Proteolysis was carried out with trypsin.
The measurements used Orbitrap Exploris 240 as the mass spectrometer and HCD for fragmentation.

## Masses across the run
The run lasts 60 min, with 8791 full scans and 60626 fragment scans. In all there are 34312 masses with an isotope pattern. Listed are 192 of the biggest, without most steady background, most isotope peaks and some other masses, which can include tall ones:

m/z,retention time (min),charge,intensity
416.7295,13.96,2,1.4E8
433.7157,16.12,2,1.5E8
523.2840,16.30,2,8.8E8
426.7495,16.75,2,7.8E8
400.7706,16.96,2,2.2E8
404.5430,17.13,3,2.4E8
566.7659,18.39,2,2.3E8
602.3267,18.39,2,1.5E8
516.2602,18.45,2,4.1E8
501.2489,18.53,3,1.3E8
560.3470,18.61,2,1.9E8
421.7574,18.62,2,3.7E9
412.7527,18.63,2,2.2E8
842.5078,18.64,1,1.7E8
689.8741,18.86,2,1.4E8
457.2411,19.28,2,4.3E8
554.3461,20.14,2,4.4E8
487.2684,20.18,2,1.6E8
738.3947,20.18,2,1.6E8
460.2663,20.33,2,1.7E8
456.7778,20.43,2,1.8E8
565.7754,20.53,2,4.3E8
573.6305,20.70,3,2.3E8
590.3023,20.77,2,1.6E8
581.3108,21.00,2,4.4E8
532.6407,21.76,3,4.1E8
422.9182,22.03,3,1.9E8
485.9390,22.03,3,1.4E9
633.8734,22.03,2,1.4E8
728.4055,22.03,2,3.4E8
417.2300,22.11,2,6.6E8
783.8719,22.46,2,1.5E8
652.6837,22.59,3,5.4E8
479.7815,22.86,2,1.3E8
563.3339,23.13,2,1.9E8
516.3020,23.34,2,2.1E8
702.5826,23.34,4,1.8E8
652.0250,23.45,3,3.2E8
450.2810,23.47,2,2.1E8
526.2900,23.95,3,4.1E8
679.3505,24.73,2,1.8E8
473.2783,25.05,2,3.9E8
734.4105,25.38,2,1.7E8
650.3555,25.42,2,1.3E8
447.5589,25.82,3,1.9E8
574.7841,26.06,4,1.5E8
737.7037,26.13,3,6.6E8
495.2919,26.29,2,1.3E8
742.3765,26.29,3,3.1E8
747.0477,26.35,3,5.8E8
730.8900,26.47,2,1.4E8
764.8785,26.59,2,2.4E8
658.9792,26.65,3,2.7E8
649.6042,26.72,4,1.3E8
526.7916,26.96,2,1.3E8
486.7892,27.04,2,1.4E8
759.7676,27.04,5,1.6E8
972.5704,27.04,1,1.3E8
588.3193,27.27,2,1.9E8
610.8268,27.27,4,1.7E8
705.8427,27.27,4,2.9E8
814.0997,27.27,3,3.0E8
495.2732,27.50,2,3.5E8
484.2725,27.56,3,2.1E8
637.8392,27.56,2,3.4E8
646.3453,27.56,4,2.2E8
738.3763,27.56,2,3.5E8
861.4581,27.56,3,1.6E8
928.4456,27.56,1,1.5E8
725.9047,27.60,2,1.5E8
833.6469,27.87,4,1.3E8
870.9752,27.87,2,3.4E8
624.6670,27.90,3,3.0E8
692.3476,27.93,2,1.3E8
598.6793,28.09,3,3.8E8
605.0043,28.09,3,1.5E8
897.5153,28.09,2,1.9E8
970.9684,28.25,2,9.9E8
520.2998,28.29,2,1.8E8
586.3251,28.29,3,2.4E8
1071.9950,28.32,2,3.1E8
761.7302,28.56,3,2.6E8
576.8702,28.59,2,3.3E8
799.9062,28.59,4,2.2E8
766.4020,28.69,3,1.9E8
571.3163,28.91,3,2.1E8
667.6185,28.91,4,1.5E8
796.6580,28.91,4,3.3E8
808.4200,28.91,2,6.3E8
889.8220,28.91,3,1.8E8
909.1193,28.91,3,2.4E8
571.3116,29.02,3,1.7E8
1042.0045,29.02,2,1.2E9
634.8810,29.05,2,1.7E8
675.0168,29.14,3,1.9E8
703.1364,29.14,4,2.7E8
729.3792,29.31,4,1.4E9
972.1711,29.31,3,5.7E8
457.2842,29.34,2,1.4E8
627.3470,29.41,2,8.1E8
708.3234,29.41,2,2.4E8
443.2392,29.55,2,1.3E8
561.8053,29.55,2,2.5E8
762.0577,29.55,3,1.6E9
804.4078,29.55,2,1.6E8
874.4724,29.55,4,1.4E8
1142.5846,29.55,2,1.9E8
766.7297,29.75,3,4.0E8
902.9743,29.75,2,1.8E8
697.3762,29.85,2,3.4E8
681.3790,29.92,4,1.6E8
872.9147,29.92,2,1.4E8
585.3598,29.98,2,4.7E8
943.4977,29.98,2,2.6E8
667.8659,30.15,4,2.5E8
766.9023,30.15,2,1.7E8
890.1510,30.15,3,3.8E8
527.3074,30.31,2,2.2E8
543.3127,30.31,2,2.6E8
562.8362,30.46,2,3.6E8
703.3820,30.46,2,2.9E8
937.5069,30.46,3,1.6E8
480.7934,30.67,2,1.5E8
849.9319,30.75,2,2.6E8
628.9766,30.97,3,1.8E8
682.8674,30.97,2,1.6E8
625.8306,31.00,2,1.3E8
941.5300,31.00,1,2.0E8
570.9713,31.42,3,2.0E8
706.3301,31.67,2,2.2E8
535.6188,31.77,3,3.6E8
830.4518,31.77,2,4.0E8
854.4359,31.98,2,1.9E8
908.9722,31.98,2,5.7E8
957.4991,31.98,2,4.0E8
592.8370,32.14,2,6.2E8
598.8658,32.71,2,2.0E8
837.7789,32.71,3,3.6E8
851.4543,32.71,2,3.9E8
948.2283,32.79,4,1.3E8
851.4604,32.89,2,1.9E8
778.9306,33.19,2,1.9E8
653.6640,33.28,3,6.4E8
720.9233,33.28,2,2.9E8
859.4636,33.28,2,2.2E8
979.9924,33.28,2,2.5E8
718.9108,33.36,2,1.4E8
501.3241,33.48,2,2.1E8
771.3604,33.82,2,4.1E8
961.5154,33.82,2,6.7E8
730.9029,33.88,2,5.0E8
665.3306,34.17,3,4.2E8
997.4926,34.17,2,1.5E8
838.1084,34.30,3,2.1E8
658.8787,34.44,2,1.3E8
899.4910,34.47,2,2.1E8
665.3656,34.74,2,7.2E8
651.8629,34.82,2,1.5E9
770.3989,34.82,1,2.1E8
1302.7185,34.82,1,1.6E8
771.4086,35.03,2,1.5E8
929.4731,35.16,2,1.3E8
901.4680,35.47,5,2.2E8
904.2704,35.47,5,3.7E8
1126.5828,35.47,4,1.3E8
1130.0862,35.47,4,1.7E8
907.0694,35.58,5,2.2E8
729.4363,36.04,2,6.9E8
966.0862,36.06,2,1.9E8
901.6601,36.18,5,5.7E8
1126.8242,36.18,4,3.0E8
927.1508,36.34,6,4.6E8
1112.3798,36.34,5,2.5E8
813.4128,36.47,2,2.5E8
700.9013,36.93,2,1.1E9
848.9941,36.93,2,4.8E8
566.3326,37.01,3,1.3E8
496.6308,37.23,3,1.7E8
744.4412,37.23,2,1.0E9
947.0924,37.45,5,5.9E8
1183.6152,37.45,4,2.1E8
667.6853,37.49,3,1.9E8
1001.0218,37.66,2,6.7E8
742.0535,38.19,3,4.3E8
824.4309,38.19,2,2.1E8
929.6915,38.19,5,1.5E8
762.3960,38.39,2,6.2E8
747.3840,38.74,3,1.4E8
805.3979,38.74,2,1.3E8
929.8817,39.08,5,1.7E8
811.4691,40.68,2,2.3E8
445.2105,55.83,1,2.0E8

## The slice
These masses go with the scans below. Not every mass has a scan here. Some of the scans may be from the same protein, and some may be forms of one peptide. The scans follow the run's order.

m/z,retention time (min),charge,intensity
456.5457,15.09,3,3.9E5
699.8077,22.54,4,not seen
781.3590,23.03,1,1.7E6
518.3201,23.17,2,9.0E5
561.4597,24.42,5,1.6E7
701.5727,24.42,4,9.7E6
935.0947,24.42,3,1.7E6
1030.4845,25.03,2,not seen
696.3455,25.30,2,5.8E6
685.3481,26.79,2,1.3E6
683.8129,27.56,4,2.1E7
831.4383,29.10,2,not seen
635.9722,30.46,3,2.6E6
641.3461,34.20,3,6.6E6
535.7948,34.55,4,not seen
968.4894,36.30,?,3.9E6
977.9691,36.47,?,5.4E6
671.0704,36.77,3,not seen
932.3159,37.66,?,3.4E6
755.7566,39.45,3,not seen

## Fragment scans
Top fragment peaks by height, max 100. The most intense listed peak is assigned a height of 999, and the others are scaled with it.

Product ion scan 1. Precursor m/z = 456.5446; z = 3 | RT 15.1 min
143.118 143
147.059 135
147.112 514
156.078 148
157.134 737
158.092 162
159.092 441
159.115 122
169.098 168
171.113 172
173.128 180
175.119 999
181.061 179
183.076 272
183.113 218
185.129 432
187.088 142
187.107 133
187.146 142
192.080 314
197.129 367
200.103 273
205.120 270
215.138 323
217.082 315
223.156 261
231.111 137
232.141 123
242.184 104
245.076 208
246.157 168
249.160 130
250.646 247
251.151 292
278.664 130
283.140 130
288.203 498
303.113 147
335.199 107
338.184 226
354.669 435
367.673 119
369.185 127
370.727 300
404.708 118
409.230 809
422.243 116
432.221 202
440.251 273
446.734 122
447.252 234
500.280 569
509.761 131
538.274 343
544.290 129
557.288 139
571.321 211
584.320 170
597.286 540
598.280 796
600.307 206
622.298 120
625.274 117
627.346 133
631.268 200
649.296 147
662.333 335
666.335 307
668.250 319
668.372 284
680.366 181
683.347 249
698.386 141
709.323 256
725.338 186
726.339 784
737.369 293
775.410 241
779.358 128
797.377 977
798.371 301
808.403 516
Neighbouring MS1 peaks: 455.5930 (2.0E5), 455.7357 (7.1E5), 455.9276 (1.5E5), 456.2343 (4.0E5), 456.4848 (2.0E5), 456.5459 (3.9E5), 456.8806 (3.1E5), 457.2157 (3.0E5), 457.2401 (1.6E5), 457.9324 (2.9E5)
Annotation:
175.12,y1
409.23,y3
205.12,y3^2
538.27,y4
666.34,y5
737.37,y6
369.19,y6^2
808.40,y7
404.71,y7^2
303.11,b2
631.27,b5
158.09,y1-17
147.06,a1
159.09,W immonium
Ranking:
* C(pam)QAWAAQEPHR (prob. 0.90)

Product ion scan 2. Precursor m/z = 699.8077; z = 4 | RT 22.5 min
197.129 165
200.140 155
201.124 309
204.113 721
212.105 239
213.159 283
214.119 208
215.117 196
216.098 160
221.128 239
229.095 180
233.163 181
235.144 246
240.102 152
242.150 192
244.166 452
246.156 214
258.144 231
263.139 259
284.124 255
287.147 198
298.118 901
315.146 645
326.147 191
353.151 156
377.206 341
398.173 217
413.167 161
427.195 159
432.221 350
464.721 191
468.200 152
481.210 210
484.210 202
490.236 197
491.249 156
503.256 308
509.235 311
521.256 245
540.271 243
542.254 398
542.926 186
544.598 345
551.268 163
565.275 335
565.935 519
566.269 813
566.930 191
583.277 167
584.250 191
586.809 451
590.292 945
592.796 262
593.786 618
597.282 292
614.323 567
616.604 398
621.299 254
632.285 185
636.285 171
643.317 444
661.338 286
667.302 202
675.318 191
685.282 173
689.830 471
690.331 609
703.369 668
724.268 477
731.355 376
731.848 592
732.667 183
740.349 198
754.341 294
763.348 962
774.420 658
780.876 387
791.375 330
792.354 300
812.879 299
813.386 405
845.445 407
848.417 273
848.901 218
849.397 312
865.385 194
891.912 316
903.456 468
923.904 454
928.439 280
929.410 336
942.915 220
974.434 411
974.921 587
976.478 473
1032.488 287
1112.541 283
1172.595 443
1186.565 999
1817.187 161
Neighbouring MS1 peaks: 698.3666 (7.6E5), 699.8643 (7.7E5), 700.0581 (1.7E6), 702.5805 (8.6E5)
Annotation:
377.21,y3
540.27,y4
791.38,y6
928.44,y7
464.72,y7^2
521.26,y8^2
1112.54,y9
621.30,y10^2
689.83,y11^2
763.35,y12^2
509.24,y12^3
812.88,y13^2
542.25,y13^3
565.94,y14^3
923.90,y15^2
974.43,y16^2
732.67,y18^3
315.15,b2
849.40,b7
258.14,y2-18
731.36,y12-64^2
754.34,y12-18^2
298.12,b2-17
584.25,b5-17
685.28,b6-17
287.15,a2
566.27,y14^3 M+1
690.33,y11^2 M+1
813.39,y13^2 M+1
Ranking:
* WQQGTTFTC(triox)AVM(ox)HEALHNHYTEK (prob. 0.85)
* other (prob. 0.15)

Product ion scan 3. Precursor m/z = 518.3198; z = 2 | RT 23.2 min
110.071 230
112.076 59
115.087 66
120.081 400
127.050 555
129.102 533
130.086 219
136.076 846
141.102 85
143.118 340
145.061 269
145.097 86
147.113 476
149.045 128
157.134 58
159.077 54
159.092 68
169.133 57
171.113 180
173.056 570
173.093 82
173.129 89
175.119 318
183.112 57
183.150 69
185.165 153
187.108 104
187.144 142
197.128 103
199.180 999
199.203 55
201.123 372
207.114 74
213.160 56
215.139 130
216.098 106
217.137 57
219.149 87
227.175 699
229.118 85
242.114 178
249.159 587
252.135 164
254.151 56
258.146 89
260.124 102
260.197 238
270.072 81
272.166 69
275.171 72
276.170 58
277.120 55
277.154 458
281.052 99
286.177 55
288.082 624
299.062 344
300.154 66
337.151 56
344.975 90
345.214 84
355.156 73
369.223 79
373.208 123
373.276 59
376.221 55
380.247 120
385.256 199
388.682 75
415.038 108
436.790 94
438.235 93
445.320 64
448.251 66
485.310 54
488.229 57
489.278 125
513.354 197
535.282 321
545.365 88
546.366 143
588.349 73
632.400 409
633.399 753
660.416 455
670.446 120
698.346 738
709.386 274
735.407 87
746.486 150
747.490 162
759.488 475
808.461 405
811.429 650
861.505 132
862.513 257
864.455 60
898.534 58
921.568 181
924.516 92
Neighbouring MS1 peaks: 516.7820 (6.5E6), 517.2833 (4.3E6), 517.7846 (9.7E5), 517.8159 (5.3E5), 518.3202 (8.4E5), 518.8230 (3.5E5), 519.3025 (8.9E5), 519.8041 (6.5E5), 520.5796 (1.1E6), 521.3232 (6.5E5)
Annotation:
175.12,y1
385.26,y3
513.35,y4
660.42,y5
759.49,y6
380.25,y6^2
436.79,y7^2
277.15,b2
376.22,b3
249.16,a2
120.08,F immonium
136.08,Y immonium
Ranking:
* YLVFKPLR (prob. 0.99)

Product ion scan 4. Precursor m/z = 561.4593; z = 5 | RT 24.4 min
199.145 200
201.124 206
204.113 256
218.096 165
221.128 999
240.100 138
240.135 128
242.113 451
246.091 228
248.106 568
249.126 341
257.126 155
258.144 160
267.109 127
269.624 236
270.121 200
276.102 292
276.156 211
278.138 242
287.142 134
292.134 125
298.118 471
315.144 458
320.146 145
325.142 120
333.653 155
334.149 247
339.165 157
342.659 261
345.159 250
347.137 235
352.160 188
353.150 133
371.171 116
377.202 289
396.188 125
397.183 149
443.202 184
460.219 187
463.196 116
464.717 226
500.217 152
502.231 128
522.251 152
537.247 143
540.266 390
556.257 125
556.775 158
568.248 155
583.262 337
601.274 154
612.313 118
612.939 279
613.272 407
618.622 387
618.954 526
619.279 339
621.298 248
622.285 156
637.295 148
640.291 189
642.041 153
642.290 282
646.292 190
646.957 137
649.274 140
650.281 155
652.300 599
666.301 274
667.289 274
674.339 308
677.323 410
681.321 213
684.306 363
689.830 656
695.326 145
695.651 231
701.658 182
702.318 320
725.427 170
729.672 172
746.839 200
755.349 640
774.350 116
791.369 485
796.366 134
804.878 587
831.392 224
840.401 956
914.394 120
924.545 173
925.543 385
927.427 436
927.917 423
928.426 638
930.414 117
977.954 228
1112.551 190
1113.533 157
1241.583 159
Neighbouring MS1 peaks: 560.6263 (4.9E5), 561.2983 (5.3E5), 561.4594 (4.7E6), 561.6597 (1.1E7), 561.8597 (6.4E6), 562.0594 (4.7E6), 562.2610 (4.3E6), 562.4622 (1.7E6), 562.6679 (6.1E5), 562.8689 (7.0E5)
Compared with scan 2, the neutral mass is about 7.06 Da heavier. Shared peaks include scan 2's y3, y4, y6, y7, y7^2, y9, y10^2 and y11^2. Shifted by that mass, divided by the ion's charge: that scan's y15^2 to 927.43, y16^2 to 977.95.
Annotation:
276.16,y2
377.20,y3
540.27,y4
677.32,y5
339.17,y5^2
791.37,y6
396.19,y6^2
928.43,y7
464.72,y7^2
1112.55,y9
556.78,y9^2
1241.58,y10
621.30,y10^2
689.83,y11^2
460.22,y11^3
755.35,y12^2
804.88,y13^2
840.40,y14^2
927.43,y15^2
618.62,y15^3
977.95,y16^2
652.30,y16^3
315.14,b2
443.20,b3
500.22,b4
601.27,b5
702.32,b6
258.14,y2-18
522.25,y4-18
774.35,y6-17
681.32,y11-17^2
746.84,y12-17^2
796.37,y13-17^2
298.12,b2-17
583.26,b5-18
684.31,b6-18
831.39,b7-18
218.10,int C(pam)A-28
246.09,int C(pam)A
248.11,int TC(pam)-28
257.13,int QQ
267.11,int HE
276.10,int TC(pam)
345.16,int C(pam)AV
347.14,int TC(pam)A
618.95,y15^3 M+1
Ranking:
* WQQGTTFTC(pam)AVMHEALHNHYTEK (prob. 0.99)

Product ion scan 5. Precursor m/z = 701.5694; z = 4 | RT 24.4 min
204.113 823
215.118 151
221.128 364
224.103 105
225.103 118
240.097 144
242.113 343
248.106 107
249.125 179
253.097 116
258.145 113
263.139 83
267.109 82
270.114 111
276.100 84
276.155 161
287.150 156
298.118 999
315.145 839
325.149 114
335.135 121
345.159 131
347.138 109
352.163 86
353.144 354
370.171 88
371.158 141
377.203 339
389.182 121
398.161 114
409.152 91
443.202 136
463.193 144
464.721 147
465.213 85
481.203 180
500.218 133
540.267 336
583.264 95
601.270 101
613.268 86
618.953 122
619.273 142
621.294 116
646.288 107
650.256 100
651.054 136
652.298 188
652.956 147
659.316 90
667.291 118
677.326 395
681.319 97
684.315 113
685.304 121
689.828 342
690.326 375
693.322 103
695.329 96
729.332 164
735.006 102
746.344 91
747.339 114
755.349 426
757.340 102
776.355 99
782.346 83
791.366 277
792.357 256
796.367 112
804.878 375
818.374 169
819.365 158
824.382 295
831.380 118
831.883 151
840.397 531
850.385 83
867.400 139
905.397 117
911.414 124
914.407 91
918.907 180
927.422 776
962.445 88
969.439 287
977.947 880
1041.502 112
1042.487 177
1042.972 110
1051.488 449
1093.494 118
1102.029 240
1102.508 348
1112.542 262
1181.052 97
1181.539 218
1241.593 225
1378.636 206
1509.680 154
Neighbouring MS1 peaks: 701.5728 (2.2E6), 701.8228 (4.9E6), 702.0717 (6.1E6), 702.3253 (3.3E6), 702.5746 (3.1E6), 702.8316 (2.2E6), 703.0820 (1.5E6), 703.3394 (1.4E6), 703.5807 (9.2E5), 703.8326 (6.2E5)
Same neutral mass as scan 4, at another charge and at about the same time. Recurring here: that scan's y10^2, y11^2, y12^2, y13^2, y14^2, y15^2, y16^2 and y16^3.
Annotation:
276.16,y2
377.20,y3
540.27,y4
677.33,y5
791.37,y6
464.72,y7^2
1041.50,y8
1112.54,y9
1241.59,y10
621.29,y10^2
1378.64,y11
689.83,y11^2
1509.68,y12
755.35,y12^2
804.88,y13^2
840.40,y14^2
927.42,y15^2
977.95,y16^2
652.30,y16^3
1051.49,y17^2
735.01,y18^3
1181.05,y20^2
315.15,b2
443.20,b3
500.22,b4
601.27,b5
258.15,y2-18
659.32,y5-18
911.41,y7-17
681.32,y11-17^2
746.34,y12-18^2
796.37,y13-17^2
831.88,y14-17^2
918.91,y15-17^2
969.44,y16-17^2
1042.49,y17-18^2
1042.97,y17-17^2
1093.49,y18-17^2
298.12,b2-17
583.26,b5-18
684.32,b6-18
685.30,b6-17
831.38,b7-18
287.15,a2
221.13,int TF-28
248.11,int TC(pam)-28
249.13,int TF
267.11,int HE
276.10,int TC(pam)
345.16,int C(pam)AV
347.14,int TC(pam)A
690.33,y11^2 M+1
Ranking:
* WQQGTTFTC(pam)AVMHEALHNHYTEK (prob. 0.99)

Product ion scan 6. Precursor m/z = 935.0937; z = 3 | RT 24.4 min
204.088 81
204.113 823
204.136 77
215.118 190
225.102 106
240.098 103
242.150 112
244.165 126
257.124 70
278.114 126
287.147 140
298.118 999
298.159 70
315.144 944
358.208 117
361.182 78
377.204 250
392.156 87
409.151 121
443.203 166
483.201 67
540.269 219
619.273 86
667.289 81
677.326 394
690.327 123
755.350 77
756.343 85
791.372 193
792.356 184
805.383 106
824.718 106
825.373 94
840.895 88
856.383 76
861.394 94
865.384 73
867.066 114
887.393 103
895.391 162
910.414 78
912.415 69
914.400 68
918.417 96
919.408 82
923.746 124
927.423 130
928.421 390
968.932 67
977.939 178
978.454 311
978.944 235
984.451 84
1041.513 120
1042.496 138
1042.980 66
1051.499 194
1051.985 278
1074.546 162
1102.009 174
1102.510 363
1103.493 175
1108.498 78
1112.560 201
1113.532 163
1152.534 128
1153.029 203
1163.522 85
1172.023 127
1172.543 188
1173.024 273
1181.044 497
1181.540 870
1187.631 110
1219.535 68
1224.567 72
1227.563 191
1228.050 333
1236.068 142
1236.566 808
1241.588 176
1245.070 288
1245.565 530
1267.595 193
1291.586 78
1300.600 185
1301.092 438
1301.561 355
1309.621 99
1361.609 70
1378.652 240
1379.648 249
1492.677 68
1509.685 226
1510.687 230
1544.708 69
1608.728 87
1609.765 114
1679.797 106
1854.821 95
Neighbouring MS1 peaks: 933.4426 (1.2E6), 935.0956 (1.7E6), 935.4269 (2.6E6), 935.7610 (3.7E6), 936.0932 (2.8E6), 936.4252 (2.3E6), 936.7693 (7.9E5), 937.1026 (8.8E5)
Same neutral mass as scan 4, at another charge and at about the same time. The peaks in common include scan 4's y5, y6, y7, y9, y10, y12^2, y15^2 and y16^2.
Annotation:
377.20,y3
540.27,y4
677.33,y5
791.37,y6
928.42,y7
1041.51,y8
1112.56,y9
1241.59,y10
1378.65,y11
1509.69,y12
755.35,y12^2
1679.80,y14
927.42,y15^2
977.94,y16^2
1051.50,y17^2
1102.01,y18^2
1152.53,y19^2
1181.04,y20^2
1245.07,y21^2
315.14,b2
443.20,b3
910.41,y7-18
1224.57,y10-17
1361.61,y11-17
1492.68,y12-17
918.42,y15-18^2
968.93,y16-18^2
1042.50,y17-18^2
1042.98,y17-17^2
1172.02,y20-18^2
1172.54,y20-17^2
1236.07,y21-18^2
1236.57,y21-17^2
1300.60,y22-17^2
298.12,b2-17
483.20,b4-17
1544.71,b13-18
287.15,a2
257.12,int QQ
1102.51,y18^2 M+1
1153.03,y19^2 M+1
1181.54,y20^2 M+1
1245.57,y21^2 M+1
1301.09,y22-17^2 M+1
1379.65,y11 M+1
1510.69,y12 M+1
Ranking:
* WQQGTTFTC(pam)AVMHEALHNHYTEK (prob. 0.99)

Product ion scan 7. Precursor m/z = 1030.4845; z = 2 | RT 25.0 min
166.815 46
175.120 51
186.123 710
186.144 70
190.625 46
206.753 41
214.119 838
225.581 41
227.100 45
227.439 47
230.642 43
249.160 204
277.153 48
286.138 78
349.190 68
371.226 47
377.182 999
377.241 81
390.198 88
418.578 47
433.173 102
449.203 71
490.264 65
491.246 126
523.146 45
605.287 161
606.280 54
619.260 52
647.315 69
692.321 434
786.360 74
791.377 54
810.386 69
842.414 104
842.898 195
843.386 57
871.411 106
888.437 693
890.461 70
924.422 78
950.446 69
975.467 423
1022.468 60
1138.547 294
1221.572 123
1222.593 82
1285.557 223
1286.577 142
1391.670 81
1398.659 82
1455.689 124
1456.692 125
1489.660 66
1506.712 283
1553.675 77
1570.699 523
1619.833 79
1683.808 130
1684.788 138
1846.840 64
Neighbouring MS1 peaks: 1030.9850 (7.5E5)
Annotation:
390.20,y3
491.25,y4
692.32,y6
791.38,y7
888.44,y8
975.47,y9
1138.55,y10
1285.56,y11
1398.66,y12
1570.70,y14
1683.81,y15
842.41,y15^2
1846.84,y16
214.12,b2
377.18,b3
490.26,b4
605.29,b5
1455.69,b13
871.41,y8-17
1221.57,y11-64
1506.71,y14-64
1553.68,y14-17
186.12,a2
349.19,a3
249.16,int YI-28
277.15,int YI
286.14,int IN(deam)G
433.17,int N(deam)GIM(ox)
449.20,int YIN(deam)G
1456.69,b13 M+1
Ranking:
* NVYIN(deam)GIM(ox)YSPVSNTNEK (prob. 0.99)

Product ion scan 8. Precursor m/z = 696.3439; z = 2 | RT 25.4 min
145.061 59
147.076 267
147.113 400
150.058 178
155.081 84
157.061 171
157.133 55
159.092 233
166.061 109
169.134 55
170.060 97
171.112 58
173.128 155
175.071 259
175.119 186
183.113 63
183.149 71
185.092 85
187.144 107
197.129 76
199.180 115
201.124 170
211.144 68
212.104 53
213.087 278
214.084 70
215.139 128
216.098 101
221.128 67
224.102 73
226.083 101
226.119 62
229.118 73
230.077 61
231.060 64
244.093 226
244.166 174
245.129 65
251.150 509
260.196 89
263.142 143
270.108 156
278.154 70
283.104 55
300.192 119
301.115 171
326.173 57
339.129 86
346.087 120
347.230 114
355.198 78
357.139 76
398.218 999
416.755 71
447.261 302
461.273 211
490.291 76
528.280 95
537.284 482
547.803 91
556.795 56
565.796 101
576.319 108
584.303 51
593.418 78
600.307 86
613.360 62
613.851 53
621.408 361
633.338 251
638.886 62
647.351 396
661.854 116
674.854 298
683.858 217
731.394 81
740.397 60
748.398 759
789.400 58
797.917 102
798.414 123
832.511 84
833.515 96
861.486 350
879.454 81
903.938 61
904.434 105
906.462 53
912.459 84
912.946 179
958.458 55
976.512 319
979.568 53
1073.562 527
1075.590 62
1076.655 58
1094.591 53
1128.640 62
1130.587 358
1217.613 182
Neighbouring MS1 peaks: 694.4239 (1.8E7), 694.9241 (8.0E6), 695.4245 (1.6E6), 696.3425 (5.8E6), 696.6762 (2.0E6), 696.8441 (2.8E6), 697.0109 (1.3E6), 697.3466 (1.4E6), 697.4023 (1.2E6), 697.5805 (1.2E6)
Annotation:
147.11,y1
260.20,y2
347.23,y3
461.27,y4
647.35,y5
748.40,y6
861.49,y7
976.51,y8
1073.56,y9
537.28,y9^2
1130.59,y10
565.80,y10^2
1217.61,y11
175.07,b2
528.28,y9-18^2
556.80,y10-18^2
600.31,y11-18^2
157.06,b2-18
244.09,b3-18
301.12,b4-18
147.08,a2
270.11,int GPD
326.17,int PDL
357.14,int SGPD
159.09,W immonium
Ranking:
* SSSGPDLTWNSLK (prob. 0.99)

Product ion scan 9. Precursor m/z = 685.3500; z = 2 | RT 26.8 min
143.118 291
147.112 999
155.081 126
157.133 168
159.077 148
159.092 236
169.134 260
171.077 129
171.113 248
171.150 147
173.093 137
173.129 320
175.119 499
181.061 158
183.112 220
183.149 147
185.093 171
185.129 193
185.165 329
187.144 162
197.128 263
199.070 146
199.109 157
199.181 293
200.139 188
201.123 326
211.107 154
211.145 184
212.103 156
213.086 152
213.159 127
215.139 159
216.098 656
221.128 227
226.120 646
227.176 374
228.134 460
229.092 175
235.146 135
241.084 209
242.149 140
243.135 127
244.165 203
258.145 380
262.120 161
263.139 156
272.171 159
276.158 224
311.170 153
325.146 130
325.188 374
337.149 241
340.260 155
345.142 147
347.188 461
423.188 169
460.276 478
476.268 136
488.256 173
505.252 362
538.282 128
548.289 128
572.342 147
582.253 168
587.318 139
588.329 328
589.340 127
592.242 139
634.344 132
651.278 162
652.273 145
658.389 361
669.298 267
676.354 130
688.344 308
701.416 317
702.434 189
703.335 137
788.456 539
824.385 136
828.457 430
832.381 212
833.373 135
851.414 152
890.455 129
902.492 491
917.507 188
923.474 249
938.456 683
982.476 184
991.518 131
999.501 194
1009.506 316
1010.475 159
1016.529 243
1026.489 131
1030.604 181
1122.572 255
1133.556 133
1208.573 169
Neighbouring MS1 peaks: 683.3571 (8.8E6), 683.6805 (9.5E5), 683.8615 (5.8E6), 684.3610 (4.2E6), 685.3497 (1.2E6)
Annotation:
147.11,y1
276.16,y2
347.19,y3
460.28,y4
588.33,y5
701.42,y6
788.46,y7
902.49,y8
1016.53,y9
241.08,b2
582.25,b5
258.15,y2-18
999.50,y9-17
651.28,b6-18
213.09,a2
676.35,p-18^2
Ranking:
* (pyro)-QELNNSLQLAEK (prob. 0.99)

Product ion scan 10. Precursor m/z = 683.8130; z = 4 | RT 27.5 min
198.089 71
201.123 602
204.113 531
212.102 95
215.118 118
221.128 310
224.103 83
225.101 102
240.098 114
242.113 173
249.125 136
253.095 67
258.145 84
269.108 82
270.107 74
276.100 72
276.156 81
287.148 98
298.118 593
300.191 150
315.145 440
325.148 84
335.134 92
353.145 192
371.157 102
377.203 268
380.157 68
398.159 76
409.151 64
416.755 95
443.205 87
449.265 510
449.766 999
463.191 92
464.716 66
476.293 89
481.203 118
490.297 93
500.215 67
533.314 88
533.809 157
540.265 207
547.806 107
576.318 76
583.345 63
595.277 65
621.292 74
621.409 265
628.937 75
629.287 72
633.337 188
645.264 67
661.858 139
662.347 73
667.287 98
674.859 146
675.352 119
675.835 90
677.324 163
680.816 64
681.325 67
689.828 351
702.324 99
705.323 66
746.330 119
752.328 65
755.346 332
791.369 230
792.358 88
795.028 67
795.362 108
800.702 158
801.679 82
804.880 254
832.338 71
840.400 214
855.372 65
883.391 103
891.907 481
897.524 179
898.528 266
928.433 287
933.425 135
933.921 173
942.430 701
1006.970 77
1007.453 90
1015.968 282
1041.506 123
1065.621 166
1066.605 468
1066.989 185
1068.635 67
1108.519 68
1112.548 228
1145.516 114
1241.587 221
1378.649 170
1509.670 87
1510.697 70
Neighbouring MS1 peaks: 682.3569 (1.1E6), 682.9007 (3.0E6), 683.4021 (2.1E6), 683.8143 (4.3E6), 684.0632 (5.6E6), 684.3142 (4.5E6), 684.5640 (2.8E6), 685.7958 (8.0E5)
Against scan 5, the neutral mass is about 71.03 Da lighter. Recurring here: scan 5's y10, y10^2, y11, y11^2, y12, y12^2, y13^2 and y14^2. Shifted by that mass, divided by the ion's charge: scan 5's y15^2 to 891.91, y16^2 to 942.43, y17^2 to 1015.97, y20^2 to 1145.52.
Annotation:
276.16,y2
377.20,y3
540.27,y4
677.32,y5
791.37,y6
928.43,y7
464.72,y7^2
1041.51,y8
1112.55,y9
1241.59,y10
621.29,y10^2
1378.65,y11
689.83,y11^2
1509.67,y12
755.35,y12^2
804.88,y13^2
840.40,y14^2
891.91,y15^2
942.43,y16^2
1015.97,y17^2
1145.52,y20^2
315.15,b2
443.21,b3
702.32,b6
746.33,b13^2
258.15,y2-18
680.82,y11-18^2
681.33,y11-17^2
883.39,y15-17^2
933.92,y16-17^2
1006.97,y17-18^2
1007.45,y17-17^2
298.12,b2-17
287.15,a2
221.13,int TF-28
249.13,int TF
269.11,int MH
276.10,int TCA
Ranking:
* WQQGTTFTCAVMHEALHNHYTEK (prob. 0.99)

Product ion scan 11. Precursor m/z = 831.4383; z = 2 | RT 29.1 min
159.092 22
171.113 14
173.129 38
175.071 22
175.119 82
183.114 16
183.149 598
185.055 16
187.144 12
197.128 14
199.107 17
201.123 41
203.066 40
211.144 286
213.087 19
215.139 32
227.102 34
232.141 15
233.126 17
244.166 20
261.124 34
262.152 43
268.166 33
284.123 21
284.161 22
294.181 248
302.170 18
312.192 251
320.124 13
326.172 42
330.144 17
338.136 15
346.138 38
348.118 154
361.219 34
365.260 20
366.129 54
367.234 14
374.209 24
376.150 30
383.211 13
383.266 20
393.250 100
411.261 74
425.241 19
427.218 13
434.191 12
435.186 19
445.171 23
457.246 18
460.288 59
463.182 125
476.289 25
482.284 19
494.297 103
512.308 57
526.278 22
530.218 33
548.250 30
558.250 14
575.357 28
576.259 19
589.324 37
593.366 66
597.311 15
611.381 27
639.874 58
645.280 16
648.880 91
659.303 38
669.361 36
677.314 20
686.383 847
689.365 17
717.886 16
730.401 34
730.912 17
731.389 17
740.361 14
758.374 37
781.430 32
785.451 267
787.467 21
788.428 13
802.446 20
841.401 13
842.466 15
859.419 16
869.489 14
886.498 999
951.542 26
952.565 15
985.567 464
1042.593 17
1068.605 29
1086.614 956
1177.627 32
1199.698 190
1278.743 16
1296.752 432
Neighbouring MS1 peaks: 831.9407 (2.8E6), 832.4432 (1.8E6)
Annotation:
175.12,y1
262.15,y2
361.22,y3
460.29,y4
589.32,y5
686.38,y6
785.45,y7
886.50,y8
985.57,y9
1086.61,y10
1199.70,y11
1296.75,y12
648.88,y12^2
203.07,b2
366.13,b3
463.18,b4
677.31,b6
669.36,y6-17
1068.61,y10-18
1278.74,y12-18
639.87,y12-18^2
185.06,b2-18
348.12,b3-18
445.17,b4-18
558.25,b5-18
659.30,b6-18
758.37,b7-18
859.42,b8-18
175.07,a2
338.14,a3
435.19,a4
173.13,int TV-28
183.11,int TV-18
183.15,int PI-28
187.14,int IT-28
197.13,int VP
199.11,int PE-28
201.12,int TV
211.14,int PI
215.14,int IT
227.10,int PE
233.13,int YP-28
261.12,int YP
284.16,int TVT-18
294.18,int PIT-18
302.17,int TVT
312.19,int PIT
326.17,int VPE
374.21,int YPI
411.26,int PITV
425.24,int VPEV
427.22,int TVPE
512.31,int PITVT
Ranking:
* DSYPITVTVPEVVSR (prob. 0.99)

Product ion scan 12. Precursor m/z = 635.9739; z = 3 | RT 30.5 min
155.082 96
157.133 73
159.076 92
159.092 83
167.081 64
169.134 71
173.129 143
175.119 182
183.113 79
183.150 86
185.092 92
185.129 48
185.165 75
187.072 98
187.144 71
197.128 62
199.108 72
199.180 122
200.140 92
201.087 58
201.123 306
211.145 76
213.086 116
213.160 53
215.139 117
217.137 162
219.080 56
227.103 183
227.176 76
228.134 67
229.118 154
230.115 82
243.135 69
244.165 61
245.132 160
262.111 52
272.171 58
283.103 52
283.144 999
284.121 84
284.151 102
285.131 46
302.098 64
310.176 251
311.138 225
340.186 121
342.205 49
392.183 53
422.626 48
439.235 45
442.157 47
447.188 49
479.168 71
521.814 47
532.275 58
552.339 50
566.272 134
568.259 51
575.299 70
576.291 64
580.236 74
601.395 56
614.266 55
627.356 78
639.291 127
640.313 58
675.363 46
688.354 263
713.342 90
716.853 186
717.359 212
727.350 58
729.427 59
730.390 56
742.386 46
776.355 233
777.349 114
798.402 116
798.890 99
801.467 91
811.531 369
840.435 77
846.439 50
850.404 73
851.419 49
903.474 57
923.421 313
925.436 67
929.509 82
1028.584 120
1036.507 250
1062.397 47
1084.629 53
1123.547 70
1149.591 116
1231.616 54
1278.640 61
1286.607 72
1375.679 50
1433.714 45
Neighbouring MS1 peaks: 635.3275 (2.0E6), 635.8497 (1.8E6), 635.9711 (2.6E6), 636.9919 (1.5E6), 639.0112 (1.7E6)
Annotation:
310.18,y2
568.26,y4
639.29,y5
776.36,y6
923.42,y7
1036.51,y8
1149.59,y9
575.30,y9^2
1278.64,y10
1375.68,y11
688.35,y11^2
716.85,y12^2
311.14,b2
283.14,a2
284.12,int GPE
340.19,int PEL
447.19,int YGPE
717.36,y12^2 M+1
Ranking:
* YFYGPELLFHAEEYK (prob. 0.99)

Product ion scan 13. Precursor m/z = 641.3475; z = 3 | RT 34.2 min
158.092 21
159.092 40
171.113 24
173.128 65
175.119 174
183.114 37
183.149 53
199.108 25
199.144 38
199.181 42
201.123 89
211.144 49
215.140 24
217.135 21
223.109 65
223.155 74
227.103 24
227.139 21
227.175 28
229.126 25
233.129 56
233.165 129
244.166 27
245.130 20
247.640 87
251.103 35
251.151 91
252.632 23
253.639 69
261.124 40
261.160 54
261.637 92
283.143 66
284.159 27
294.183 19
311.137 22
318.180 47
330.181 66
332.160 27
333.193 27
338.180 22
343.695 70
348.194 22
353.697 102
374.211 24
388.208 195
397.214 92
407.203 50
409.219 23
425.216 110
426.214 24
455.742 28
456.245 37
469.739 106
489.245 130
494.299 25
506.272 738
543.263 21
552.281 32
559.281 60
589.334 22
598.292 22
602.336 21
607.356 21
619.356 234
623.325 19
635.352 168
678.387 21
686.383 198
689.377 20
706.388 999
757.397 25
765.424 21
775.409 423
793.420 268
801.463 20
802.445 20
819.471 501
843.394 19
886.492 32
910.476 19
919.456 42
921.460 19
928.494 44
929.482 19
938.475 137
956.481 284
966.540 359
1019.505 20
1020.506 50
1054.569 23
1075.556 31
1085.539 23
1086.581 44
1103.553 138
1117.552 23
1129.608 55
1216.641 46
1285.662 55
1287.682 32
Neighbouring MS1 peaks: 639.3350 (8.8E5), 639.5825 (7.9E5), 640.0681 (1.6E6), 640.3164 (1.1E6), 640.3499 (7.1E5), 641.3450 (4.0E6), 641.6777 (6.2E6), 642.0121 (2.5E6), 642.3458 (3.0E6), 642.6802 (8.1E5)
Annotation:
175.12,y1
409.22,y3
506.27,y4
253.64,y4^2
619.36,y5
819.47,y7
966.54,y8
1129.61,y9
1287.68,y11
251.15,b2
338.18,b3
425.22,b4
261.64,b5^2
635.35,b6
318.18,b6^2
706.39,b7
353.70,b7^2
793.42,b8
397.21,b8^2
956.48,b9
1103.55,b10
552.28,b10^2
1216.64,b11
158.09,y1-17
229.13,y2-17
489.25,y4-17
245.13,y4-17^2
801.46,y7-18
802.45,y7-17
407.20,b4-18
252.63,b5-18^2
775.41,b8-18
388.21,b8-18^2
938.48,b9-18
469.74,b9-18^2
1085.54,b10-18
1285.66,b12-18
223.16,a2
607.36,a6
765.42,a8
928.49,a9
1075.56,a10
173.13,int IS-28
183.11,int IS-18
183.15,int PL-28
201.12,int IS
211.14,int PL
223.11,int SY-28
233.13,int PY-28
233.17,int FL-28
251.10,int SY
261.12,int PY
261.16,int FL
283.14,int YF-28
311.14,int YF
330.18,int FLS-18
332.16,int PYA
348.19,int FLS
Ranking:
* HISSPLASYFLSLPYAR (prob. 0.90)

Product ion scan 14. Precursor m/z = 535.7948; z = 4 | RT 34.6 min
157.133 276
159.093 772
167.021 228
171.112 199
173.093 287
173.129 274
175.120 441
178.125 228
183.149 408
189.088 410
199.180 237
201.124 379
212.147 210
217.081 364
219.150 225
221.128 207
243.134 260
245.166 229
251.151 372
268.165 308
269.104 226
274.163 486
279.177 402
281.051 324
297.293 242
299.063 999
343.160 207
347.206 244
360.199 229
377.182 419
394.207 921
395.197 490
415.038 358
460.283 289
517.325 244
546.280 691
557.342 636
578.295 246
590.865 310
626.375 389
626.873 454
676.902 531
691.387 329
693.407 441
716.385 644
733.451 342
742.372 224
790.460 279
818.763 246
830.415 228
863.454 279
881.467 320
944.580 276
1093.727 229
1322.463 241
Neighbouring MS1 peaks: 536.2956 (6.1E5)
Annotation:
175.12,y1
693.41,y6
347.21,y6^2
517.33,y9^2
590.87,y10^2
626.38,y11^2
676.90,y12^2
733.45,y13^2
217.08,b2
189.09,a2
159.09,W immonium
626.87,y11^2 M+1
Ranking:
* SEGNTWLTAFVLKTFAKAR (prob. 0.90)

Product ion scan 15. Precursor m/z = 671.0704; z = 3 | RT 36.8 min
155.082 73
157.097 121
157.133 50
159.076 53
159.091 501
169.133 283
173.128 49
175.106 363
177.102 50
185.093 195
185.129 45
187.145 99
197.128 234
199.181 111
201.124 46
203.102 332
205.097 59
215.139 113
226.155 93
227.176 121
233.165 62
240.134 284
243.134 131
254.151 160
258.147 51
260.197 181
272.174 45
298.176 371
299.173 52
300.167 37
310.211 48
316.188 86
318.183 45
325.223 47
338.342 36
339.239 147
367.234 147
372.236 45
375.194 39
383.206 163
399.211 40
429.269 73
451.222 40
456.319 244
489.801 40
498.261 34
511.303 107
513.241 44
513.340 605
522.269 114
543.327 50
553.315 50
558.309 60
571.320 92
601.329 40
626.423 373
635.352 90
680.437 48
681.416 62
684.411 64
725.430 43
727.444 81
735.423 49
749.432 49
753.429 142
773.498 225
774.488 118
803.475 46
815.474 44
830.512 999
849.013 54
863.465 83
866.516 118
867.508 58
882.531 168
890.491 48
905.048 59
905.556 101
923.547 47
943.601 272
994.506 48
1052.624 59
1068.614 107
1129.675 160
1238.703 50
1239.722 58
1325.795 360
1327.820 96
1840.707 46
Annotation:
260.20,y2
456.32,y4
513.34,y5
626.42,y6
773.50,y7
830.51,y8
943.60,y9
1129.68,y10
1325.80,y12
727.44,y13^2
905.05,y16^2
203.10,b2
316.19,b3
429.27,b4
558.31,b5
882.53,b8
1068.61,b9
1238.70,b11
185.09,b2-18
298.18,b3-18
867.51,b16-18^2
175.11,a2
155.08,int GP
169.13,int PV-28
177.10,int GF-28
187.15,int TI-28
197.13,int PV
199.18,int IL-28
205.10,int GF
215.14,int TI
226.16,int KP
227.18,int IL
240.13,int EK-18
243.13,int LE
254.15,int GPV
258.15,int EK
310.21,int PVI
318.18,int LGF
325.22,int KPV
367.23,int LGPV
383.21,int PVW
511.30,int KPVW
553.32,int PVWLG
159.09,W immonium
905.56,y16^2 M+1
Ranking:
* TTILEKPVWLGFLGPVIK (prob. 0.99)

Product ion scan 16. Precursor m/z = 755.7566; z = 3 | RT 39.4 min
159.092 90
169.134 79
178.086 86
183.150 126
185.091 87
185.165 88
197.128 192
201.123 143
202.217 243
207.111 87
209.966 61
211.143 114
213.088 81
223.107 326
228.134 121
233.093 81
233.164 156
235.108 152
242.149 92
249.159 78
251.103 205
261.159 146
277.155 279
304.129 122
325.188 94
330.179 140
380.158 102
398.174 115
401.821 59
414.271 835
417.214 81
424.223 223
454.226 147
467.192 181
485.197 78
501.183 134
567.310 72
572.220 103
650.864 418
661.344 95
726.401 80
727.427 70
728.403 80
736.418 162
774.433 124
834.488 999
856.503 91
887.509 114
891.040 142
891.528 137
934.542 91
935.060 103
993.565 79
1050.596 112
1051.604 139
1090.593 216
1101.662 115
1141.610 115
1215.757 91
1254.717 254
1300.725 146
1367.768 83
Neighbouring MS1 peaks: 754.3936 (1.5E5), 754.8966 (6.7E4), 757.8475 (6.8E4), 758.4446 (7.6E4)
Annotation:
414.27,y4
1101.66,y10
736.42,y13^2
834.49,y15^2
891.04,y16^2
934.54,y17^2
1051.60,y19^2
251.10,b2
398.17,b3
485.20,b4
727.43,y13-18^2
233.09,b2-18
380.16,b3-18
467.19,b4-18
223.11,a2
325.19,int PVQ
454.23,int PVQE
567.31,int PVQEL
Ranking:
* YSFSIPVQELADKFIIPGLK (prob. 0.90)

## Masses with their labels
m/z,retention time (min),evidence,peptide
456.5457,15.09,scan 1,C(pam)QAWAAQEPHR
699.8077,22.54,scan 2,WQQGTTFTC(triox)AVM(ox)HEALHNHYTEK
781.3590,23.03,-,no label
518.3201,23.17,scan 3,YLVFKPLR
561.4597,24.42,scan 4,WQQGTTFTC(pam)AVMHEALHNHYTEK
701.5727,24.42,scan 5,WQQGTTFTC(pam)AVMHEALHNHYTEK
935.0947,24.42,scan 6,WQQGTTFTC(pam)AVMHEALHNHYTEK
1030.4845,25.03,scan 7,NVYIN(deam)GIM(ox)YSPVSNTNEK
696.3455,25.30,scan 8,SSSGPDLTWNSLK
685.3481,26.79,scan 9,(pyro)-QELNNSLQLAEK
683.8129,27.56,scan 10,WQQGTTFTCAVMHEALHNHYTEK
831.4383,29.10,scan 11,DSYPITVTVPEVVSR
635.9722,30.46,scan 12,YFYGPELLFHAEEYK
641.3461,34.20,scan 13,HISSPLASYFLSLPYAR
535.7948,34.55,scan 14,SEGNTWLTAFVLKTFAKAR
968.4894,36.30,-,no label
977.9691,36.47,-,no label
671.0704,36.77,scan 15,TTILEKPVWLGFLGPVIK
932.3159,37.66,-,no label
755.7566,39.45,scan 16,YSFSIPVQELADKFIIPGLK